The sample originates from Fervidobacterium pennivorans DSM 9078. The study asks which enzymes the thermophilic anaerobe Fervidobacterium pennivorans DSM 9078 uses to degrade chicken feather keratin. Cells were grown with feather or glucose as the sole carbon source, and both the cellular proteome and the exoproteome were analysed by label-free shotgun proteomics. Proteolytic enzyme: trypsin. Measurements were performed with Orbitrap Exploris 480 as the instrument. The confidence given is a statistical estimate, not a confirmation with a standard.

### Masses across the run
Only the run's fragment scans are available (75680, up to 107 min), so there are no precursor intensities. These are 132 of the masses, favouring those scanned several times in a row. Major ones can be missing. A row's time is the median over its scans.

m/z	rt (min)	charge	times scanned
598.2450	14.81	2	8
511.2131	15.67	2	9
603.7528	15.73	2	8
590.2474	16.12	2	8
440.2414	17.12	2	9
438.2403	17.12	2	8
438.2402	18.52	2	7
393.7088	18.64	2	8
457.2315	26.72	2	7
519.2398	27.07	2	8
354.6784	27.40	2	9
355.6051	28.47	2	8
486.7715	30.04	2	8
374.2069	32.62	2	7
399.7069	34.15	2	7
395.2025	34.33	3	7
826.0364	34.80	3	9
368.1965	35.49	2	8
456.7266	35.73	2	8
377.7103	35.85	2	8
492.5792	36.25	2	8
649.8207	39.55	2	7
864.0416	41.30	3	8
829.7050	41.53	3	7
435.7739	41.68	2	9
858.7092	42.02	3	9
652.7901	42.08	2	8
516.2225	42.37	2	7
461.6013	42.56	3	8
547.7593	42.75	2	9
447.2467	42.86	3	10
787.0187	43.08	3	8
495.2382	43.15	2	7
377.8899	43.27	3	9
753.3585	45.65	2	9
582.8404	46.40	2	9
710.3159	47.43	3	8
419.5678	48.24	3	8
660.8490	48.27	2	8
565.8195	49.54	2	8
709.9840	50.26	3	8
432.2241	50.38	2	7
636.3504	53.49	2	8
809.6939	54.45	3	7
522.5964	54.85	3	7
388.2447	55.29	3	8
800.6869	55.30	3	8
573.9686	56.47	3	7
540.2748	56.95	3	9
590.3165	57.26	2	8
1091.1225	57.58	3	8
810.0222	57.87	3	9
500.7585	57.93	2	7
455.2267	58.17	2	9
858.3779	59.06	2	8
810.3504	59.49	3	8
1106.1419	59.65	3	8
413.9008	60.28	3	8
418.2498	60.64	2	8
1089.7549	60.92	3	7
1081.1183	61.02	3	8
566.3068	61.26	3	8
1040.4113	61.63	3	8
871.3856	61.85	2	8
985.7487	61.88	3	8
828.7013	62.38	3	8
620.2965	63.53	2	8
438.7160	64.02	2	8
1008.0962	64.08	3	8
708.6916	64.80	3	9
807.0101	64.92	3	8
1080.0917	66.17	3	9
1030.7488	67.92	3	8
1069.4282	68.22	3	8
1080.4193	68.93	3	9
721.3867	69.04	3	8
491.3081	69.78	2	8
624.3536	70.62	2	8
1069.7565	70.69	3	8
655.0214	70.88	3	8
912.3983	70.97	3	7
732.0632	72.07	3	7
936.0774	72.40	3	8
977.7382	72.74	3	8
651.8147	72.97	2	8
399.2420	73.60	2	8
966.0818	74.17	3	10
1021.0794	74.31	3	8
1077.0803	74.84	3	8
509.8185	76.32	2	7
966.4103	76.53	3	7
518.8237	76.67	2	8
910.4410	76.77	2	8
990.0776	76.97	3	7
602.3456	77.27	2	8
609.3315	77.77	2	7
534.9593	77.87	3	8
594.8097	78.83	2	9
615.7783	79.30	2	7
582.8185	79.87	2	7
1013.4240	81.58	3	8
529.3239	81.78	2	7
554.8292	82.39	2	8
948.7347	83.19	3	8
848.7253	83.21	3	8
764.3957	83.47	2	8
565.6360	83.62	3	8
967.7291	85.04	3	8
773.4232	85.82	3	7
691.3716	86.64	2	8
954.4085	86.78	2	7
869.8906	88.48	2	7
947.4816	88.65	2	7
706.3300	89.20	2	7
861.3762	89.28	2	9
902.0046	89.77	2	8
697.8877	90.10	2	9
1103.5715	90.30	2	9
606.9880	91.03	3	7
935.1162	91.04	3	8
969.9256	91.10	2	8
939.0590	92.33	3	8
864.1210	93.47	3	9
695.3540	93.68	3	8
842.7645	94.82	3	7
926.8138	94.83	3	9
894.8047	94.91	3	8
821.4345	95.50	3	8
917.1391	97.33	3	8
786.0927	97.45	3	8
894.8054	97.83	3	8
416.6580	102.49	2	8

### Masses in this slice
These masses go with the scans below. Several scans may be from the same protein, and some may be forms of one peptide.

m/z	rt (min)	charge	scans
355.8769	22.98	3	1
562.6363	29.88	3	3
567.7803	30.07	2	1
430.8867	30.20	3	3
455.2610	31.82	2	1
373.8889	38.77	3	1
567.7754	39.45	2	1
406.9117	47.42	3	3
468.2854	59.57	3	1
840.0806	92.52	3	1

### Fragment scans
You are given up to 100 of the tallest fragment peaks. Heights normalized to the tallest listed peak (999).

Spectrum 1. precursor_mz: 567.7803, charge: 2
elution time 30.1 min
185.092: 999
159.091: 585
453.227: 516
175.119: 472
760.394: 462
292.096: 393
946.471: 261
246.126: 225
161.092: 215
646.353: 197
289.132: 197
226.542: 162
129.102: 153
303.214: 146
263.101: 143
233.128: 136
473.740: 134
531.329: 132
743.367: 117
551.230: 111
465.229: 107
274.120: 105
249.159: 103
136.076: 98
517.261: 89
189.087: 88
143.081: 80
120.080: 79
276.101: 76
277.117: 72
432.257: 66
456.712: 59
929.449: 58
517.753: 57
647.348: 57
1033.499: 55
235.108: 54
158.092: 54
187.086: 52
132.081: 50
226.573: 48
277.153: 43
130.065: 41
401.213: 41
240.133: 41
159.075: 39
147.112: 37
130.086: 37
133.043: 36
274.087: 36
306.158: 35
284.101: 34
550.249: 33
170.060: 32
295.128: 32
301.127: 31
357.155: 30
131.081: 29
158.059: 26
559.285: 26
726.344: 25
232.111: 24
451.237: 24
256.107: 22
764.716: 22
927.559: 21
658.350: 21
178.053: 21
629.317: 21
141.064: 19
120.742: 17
Top hit: TSWNDVEKR
Match probability: 0.99
Source protein: D-aminopeptidase (Ferpe_2064, H9UF17)
Ion assignments:
y1-NH3: 158.092
immonium W: 159.091
a2: 161.092
y1: 175.119
b2: 189.087
SW-H2O internal: 256.107
SW internal: 274.120
WN internal: 301.127
y2: 303.214
b3-H2O: 357.155
y3: 432.257
y7-NH3++: 465.229
y7++: 473.740
y8++: 517.261
y4: 531.329
y5-NH3: 629.317
y5: 646.353
y6-NH3: 743.367
y6: 760.394
y7-NH3: 929.449
y7: 946.471
y8: 1033.499

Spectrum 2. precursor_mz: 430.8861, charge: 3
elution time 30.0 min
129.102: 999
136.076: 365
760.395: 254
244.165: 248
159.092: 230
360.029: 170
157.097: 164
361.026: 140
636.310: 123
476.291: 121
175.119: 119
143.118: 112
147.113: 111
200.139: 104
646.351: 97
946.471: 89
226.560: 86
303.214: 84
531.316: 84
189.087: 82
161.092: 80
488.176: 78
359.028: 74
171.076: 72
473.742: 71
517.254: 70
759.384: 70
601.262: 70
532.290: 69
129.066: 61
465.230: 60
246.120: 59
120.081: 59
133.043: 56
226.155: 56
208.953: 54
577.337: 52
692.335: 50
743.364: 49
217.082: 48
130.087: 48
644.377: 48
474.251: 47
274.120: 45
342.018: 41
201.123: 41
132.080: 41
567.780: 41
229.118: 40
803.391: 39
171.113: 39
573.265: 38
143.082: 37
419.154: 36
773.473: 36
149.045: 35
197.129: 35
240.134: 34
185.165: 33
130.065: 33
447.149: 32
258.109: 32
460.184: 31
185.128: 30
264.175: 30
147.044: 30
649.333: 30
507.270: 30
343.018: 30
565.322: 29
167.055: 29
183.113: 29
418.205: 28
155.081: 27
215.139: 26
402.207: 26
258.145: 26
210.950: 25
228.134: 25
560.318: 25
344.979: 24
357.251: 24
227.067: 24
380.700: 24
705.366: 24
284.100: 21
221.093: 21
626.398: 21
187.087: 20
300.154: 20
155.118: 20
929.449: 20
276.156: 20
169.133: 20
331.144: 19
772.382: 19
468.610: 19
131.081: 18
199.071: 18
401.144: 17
Relative to scan 1, this peptide measures about 156.09 Da heavier. Recurring here: scan 1's y1, y2, y5, y6, y7, y7++ and y8++.
Top hit: GVTSWNDVEKR
Match probability: 0.99
Source protein: D-aminopeptidase (Ferpe_2064, H9UF17)
Ion assignments:
a2: 129.102
b2: 157.097
immonium W: 159.092
y1: 175.119
b3-H2O: 240.134
b3: 258.145
y2: 303.214
y6++: 380.700
y7-NH3++: 465.230
y7++: 473.742
y8++: 517.254
y9++: 567.780
y5: 646.351
y6-NH3: 743.364
y6: 760.395
y7-NH3: 929.449
y7: 946.471

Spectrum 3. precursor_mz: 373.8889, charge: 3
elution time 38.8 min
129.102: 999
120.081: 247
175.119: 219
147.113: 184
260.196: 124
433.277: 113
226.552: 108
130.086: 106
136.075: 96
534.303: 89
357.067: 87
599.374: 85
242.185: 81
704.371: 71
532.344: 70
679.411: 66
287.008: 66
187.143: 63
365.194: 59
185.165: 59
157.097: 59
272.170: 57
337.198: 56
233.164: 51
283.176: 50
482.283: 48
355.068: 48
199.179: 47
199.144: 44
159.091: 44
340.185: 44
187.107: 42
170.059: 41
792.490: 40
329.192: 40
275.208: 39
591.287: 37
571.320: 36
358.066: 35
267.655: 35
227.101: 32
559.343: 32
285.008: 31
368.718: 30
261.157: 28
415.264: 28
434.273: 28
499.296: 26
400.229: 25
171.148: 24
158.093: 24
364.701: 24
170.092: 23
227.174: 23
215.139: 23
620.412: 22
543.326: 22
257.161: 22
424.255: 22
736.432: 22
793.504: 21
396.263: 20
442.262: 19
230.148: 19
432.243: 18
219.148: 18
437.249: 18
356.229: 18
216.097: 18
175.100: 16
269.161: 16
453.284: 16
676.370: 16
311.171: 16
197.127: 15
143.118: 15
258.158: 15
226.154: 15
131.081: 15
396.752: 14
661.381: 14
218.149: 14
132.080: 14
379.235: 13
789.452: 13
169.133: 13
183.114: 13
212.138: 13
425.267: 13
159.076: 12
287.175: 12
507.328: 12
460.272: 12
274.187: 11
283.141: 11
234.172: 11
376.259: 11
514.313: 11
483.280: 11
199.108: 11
Top hit: GVGGLHPEIIK
Match probability: 0.99
Source protein: Ribonuclease Y (rny, H9UDW2)
Ion assignments:
a2: 129.102
y1-NH3: 130.086
y1: 147.113
b2: 157.097
y3++: 187.143
y2-H2O: 242.185
y2: 260.196
PEI internal: 340.185
GGLH internal: 365.194
y6++: 368.718
y7++: 425.267
y9++: 482.283
y5: 599.374
y6: 736.432

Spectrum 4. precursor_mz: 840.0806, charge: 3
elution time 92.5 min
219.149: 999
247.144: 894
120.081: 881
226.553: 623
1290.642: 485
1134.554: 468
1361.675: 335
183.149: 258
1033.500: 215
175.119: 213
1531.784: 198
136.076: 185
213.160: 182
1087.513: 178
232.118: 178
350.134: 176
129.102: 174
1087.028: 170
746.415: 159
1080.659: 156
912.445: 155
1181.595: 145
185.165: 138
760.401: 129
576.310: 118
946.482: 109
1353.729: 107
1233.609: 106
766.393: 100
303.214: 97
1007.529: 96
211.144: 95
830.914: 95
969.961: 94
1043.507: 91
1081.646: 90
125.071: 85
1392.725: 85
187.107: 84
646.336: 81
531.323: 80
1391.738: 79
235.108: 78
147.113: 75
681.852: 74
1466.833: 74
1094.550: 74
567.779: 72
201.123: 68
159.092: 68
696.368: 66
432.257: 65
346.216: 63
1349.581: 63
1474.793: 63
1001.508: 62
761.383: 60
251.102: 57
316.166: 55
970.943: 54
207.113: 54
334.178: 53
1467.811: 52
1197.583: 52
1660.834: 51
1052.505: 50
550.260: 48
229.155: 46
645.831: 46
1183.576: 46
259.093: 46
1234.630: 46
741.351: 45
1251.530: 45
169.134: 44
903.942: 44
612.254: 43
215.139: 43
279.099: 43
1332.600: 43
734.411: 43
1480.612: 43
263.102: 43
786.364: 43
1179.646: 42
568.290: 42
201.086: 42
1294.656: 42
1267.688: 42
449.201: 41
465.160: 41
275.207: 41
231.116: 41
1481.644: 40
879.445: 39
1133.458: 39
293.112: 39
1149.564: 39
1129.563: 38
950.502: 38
Against scan 2, this peptide measures about 1227.58 Da heavier. Recurring here: scan 2's y1, y2, y6, y7 and y9++.
Top hit: VFVSFDYEGLAGVTSWNDVEKR
Match probability: 0.99
Source protein: D-aminopeptidase (Ferpe_2064, H9UF17)
Ion assignments:
immonium F: 120.081
immonium Y: 136.076
immonium W: 159.092
y1: 175.119
VS internal: 187.107
VT internal: 201.123
SF-CO internal: 207.113
a2: 219.149
SF internal: 235.108
b2: 247.144
DY-CO internal: 251.102
FD internal: 263.102
DY internal: 279.099
YE internal: 293.112
y2: 303.214
FVS-H2O internal: 316.166
FVS internal: 334.178
b3: 346.216
SFD internal: 350.134
y3: 432.257
VSFD internal: 449.201
DYEG internal: 465.160
y4: 531.323
y9++: 567.779
y11++: 645.831
y6: 760.401
y14++: 766.393
y15++: 830.914
y16-NH3++: 903.942
y16++: 912.445
y7: 946.482
y17++: 969.961
y8: 1033.500
y18++: 1043.507
y19++: 1087.028
y9: 1134.554
y10: 1233.609
y11: 1290.642
y12: 1361.675
y13: 1474.793
y14: 1531.784
y15: 1660.834

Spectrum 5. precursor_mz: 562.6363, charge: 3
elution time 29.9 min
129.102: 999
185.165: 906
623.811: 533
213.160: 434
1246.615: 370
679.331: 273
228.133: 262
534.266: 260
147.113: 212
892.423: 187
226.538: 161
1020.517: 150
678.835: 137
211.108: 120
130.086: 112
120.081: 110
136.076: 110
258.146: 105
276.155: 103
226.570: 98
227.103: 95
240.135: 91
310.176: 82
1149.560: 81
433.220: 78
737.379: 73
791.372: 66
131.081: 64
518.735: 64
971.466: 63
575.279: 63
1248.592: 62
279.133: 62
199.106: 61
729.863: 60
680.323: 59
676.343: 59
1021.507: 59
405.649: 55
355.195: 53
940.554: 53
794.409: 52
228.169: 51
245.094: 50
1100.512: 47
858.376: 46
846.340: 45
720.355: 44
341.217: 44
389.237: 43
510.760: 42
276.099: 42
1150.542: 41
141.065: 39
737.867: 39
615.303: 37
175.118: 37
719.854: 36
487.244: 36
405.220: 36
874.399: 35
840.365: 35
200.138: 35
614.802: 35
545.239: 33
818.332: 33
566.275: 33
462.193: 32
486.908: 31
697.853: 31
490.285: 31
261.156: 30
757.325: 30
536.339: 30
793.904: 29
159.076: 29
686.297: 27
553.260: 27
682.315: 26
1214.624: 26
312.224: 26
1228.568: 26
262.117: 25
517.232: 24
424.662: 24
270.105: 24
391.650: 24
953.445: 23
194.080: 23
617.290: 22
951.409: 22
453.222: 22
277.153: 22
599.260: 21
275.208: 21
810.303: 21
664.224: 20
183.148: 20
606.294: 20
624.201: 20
Top hit: VIVQPEKTDDATIEK
Match probability: 0.99
Source protein: Ribonuclease Y (rny, H9UDW2)
Ion assignments:
y1-H2O: 129.102
y1-NH3: 130.086
y1: 147.113
a2: 185.165
PE-CO internal: 199.106
VQ-CO internal: 200.138
b2: 213.160
PE internal: 227.103
VQ internal: 228.133
y2-H2O: 258.146
y2: 276.155
b3: 312.224
IVQ internal: 341.217
PEK internal: 355.195
y3: 389.237
y4: 490.285
y9++: 510.760
y10-H2O++: 566.275
y10++: 575.279
y11-H2O++: 614.802
y11-NH3++: 615.303
y11++: 623.811
y6: 676.343
y12-H2O++: 678.835
y12-NH3++: 679.331
PEKTDD internal: 686.297
y13++: 737.379
y7: 791.372
y14++: 793.904
y14++ isotope: 794.409
y8-H2O: 874.399
y8: 892.423
y9: 1020.517
y10: 1149.560
y11: 1246.615

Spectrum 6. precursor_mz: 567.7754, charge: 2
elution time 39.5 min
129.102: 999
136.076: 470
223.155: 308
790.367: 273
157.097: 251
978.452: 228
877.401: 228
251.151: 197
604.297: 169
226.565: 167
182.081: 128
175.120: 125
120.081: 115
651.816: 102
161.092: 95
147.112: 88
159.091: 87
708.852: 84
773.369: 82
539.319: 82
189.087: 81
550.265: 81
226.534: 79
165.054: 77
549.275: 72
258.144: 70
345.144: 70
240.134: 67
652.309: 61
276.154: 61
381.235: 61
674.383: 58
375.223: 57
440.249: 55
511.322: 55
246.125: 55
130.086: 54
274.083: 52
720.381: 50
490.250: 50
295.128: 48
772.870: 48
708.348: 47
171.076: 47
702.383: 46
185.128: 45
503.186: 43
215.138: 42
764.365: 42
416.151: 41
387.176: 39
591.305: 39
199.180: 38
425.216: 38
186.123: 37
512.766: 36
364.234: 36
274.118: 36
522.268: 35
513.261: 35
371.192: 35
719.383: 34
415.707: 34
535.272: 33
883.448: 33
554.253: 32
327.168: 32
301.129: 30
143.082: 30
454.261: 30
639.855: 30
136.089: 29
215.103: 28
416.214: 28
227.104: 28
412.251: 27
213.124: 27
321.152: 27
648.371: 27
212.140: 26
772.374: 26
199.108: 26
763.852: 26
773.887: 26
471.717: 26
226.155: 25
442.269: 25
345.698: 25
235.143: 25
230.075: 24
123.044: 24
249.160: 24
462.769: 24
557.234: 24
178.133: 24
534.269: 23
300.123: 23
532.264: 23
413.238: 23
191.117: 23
Relative to scan 2, this peptide measures about 156.10 Da lighter. Recurring here: that scan's b2 and b3. Moved by the same mass: that scan's y2 to 147.112 (y1 here), y5 to 490.250 (y4 here), y6 to 604.297 (y5 here), y7 to 790.367 (y6 here).
Top hit: GVTSWNDVEK
Match probability: 0.99
Source protein: D-aminopeptidase (Ferpe_2064, H9UF17)
Ion assignments:
a2: 129.102
y1-NH3: 130.086
y1: 147.112
b2: 157.097
immonium W: 159.091
b3-H2O: 240.134
b3: 258.144
y2: 276.154
b4-H2O: 327.168
y3: 375.223
y6-NH3++: 387.176
y4: 490.250
SWND internal: 503.186
y5: 604.297
y6: 790.367
y7: 877.401
y8: 978.452

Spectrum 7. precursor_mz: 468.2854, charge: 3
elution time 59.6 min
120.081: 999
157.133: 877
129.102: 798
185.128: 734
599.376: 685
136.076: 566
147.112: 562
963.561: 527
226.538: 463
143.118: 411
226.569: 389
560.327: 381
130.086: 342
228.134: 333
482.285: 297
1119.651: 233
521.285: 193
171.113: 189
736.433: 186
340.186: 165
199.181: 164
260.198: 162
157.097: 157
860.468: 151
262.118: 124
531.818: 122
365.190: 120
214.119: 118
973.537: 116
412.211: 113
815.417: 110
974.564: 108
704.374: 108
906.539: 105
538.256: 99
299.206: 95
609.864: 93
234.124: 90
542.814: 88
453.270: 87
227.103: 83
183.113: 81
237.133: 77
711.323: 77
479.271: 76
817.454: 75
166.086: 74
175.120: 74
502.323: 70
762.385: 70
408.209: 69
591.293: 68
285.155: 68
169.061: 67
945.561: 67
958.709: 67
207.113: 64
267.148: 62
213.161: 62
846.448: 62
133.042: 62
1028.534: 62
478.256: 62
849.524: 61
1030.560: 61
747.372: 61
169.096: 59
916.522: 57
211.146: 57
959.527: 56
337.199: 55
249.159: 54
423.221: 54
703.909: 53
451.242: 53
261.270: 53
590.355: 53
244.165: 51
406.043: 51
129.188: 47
Relative to scan 3, this peptide measures about 283.19 Da heavier. Recurring here: that scan's y1, y2, y5, y6 and y9++.
Top hit: IAVGVGGLHPEIIK
Match probability: 0.99
Source protein: Ribonuclease Y (rny, H9UDW2)
Ion assignments:
y1-H2O: 129.102
y1-NH3: 130.086
y1: 147.112
a2: 157.133
b2: 185.128
GVG internal: 214.119
AVG internal: 228.134
y2: 260.198
PEI internal: 340.186
GGLH internal: 365.190
PEII internal: 453.270
y9++: 482.285
y4: 502.323
y10++: 531.818
y11++: 560.327
y5: 599.376
y12++: 609.864
y6: 736.433
y7: 849.524
y8: 906.539
y9: 963.561
b11: 1030.560
y11: 1119.651

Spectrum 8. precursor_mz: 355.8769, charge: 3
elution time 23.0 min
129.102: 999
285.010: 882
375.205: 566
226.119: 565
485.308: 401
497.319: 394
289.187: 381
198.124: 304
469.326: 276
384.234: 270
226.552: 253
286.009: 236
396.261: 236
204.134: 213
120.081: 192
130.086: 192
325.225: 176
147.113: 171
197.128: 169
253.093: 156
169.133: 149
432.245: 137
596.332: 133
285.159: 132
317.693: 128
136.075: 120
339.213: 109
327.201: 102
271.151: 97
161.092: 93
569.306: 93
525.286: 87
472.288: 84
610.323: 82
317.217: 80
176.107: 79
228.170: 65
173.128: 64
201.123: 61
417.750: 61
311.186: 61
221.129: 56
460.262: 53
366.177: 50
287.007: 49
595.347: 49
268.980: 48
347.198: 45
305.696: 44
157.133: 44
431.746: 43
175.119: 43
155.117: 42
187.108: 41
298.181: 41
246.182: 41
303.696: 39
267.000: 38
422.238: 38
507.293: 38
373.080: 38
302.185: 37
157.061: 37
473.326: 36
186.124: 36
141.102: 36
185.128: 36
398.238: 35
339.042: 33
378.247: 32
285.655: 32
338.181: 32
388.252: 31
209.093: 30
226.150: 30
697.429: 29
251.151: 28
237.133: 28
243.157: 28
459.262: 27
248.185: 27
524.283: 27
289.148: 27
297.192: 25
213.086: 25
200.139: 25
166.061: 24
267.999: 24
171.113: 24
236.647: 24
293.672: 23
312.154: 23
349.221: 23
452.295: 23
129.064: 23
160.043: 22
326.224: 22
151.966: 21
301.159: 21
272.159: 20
Top hit: RGGLLHDIGK
Match probability: 0.99
Source protein: Ribonuclease Y (rny, H9UDW2)
Ion assignments:
y1-H2O: 129.102
y1-NH3: 130.086
y1: 147.113
y2-H2O: 186.124
y2-NH3: 187.108
y2: 204.134
a3: 243.157
b3: 271.151
y5++: 285.159
y3: 317.217
b6++: 317.693
LHD internal: 366.177
b7++: 375.205
b4: 384.234
y7++: 398.238
y8-H2O++: 417.750
b8++: 431.746
y4: 432.245
b9++: 460.262
a5: 469.326
b5: 497.319
y5: 569.306

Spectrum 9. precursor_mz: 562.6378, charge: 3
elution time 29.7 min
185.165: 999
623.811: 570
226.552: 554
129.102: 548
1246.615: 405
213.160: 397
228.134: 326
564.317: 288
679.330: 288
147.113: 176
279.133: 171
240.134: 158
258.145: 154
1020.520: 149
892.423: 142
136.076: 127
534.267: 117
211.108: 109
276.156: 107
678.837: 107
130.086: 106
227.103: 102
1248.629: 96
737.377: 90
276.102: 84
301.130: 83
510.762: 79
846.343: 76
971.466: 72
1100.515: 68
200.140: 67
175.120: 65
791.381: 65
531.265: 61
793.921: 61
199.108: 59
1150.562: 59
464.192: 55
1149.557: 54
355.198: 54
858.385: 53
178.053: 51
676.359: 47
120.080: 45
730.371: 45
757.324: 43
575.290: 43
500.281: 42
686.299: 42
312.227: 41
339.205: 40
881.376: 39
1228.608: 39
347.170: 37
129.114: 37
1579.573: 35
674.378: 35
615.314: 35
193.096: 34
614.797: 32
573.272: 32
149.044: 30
The same precursor as scan 5 and at about the same time. Recurring here: scan 5's y9, y9++, y10, y10++, y11, y11++, y13++ and y14++.
Top hit: VIVQPEKTDDATIEK
Match probability: 0.99
Source protein: Ribonuclease Y (rny, H9UDW2)
Ion assignments:
y1-H2O: 129.102
y1-NH3: 130.086
y1: 147.113
a2: 185.165
PE-CO internal: 199.108
VQ-CO internal: 200.140
b2: 213.160
PE internal: 227.103
VQ internal: 228.134
y2-H2O: 258.145
y2: 276.156
b3: 312.227
PEK internal: 355.198
y9++: 510.762
y10++: 575.290
y11-H2O++: 614.797
y11++: 623.811
y6: 676.359
y12-H2O++: 678.837
y12-NH3++: 679.330
PEKTDD internal: 686.299
y13++: 737.377
y7: 791.381
y14++: 793.921
y8: 892.423
y9: 1020.520
y10: 1149.557
y10 isotope: 1150.562
y11-H2O: 1228.608
y11: 1246.615

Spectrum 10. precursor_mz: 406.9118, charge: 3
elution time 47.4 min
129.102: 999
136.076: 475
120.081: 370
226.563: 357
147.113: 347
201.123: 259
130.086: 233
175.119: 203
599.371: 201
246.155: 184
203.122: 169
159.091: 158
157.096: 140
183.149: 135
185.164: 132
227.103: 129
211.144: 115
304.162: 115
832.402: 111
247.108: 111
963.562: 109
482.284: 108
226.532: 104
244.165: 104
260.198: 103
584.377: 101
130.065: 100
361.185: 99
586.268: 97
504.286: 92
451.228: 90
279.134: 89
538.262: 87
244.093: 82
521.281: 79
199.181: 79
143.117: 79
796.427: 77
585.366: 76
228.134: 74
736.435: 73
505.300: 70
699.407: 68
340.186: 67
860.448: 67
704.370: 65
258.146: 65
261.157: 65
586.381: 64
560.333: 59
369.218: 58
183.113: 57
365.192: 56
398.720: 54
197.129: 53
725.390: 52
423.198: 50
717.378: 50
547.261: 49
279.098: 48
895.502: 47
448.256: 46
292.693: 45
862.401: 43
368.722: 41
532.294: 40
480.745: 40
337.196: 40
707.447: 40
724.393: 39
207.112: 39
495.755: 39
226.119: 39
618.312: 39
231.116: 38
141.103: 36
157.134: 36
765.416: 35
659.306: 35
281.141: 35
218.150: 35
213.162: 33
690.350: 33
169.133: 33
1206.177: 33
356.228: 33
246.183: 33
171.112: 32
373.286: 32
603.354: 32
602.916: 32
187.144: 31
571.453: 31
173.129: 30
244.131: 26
Compared with scan 3, the neutral mass is about 99.07 Da heavier. The peaks in common include scan 3's y1, y2, y3++, y5, y6, y6++ and y9++.
Top hit: VGVGGLHPEIIK
Match probability: 0.99
Source protein: Ribonuclease Y (rny, H9UDW2)
Ion assignments:
a2: 129.102
y1-NH3: 130.086
y1: 147.113
b2: 157.096
y3++: 187.144
GGL internal: 228.134
y2: 260.198
PEI internal: 340.186
GGLH internal: 365.192
y6++: 368.722
y3: 373.286
y9++: 482.284
y11++: 560.333
y5: 599.371
b8-H2O: 699.407
y6: 736.435
y9: 963.562

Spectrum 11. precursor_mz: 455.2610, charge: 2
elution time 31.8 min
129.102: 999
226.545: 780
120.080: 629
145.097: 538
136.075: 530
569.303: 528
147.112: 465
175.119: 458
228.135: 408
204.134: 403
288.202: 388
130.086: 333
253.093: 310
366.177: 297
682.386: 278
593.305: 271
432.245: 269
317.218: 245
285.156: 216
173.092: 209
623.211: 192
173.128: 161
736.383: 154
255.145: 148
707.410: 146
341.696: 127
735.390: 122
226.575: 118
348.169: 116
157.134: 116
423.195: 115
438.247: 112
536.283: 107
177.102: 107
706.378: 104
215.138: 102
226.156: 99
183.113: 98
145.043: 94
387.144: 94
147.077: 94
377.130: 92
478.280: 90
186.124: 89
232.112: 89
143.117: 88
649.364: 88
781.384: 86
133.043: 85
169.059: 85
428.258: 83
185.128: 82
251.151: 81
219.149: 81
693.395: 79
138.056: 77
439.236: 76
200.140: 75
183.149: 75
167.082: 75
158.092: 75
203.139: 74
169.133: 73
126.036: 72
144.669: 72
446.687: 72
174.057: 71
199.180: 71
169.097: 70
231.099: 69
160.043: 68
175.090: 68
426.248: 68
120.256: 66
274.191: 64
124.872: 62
Relative to scan 8, the neutral mass is about 156.10 Da lighter. Recurring here: that scan's y1, y2, y3, y4, y5 and y5++. Shifted by that mass: scan 8's b4 to 228.135 (b3 here).
Top hit: GGLLHDIGK
Match probability: 0.99
Source protein: Ribonuclease Y (rny, H9UDW2)
Ion assignments:
y1-H2O: 129.102
y1-NH3: 130.086
y1: 147.112
y2-H2O: 186.124
a3: 200.140
y2: 204.134
b3: 228.135
y5++: 285.156
y3: 317.218
y6++: 341.696
LHD internal: 366.177
HDIG internal: 423.195
y4: 432.245
b5: 478.280
y5: 569.303
b6: 593.305
y6: 682.386
b7: 706.378

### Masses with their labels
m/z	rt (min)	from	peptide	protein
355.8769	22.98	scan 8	RGGLLHDIGK	rny
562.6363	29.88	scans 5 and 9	VIVQPEKTDDATIEK	rny
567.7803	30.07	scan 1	TSWNDVEKR	D-aminopeptidase (H9UF17)
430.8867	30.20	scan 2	GVTSWNDVEKR	D-aminopeptidase (H9UF17)
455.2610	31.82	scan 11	GGLLHDIGK	rny
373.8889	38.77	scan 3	GVGGLHPEIIK	rny
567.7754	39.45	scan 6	GVTSWNDVEK	D-aminopeptidase (H9UF17)
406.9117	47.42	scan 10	VGVGGLHPEIIK	rny
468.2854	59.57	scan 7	IAVGVGGLHPEIIK	rny
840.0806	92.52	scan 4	VFVSFDYEGLAGVTSWNDVEKR	D-aminopeptidase (H9UF17)

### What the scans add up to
- Scans 1, 2, 4 and 6: 4 peptides of D-aminopeptidase (Ferpe_2064, H9UF17). These scans cover residues 8-29 of its 279 residues.
- Scans 3, 5, 7, 8, 9, 10 and 11: 6 peptides of Ribonuclease Y (rny, H9UDW2). These scans cover residues 305-318, 360-369 and 469-483 of its 517 residues.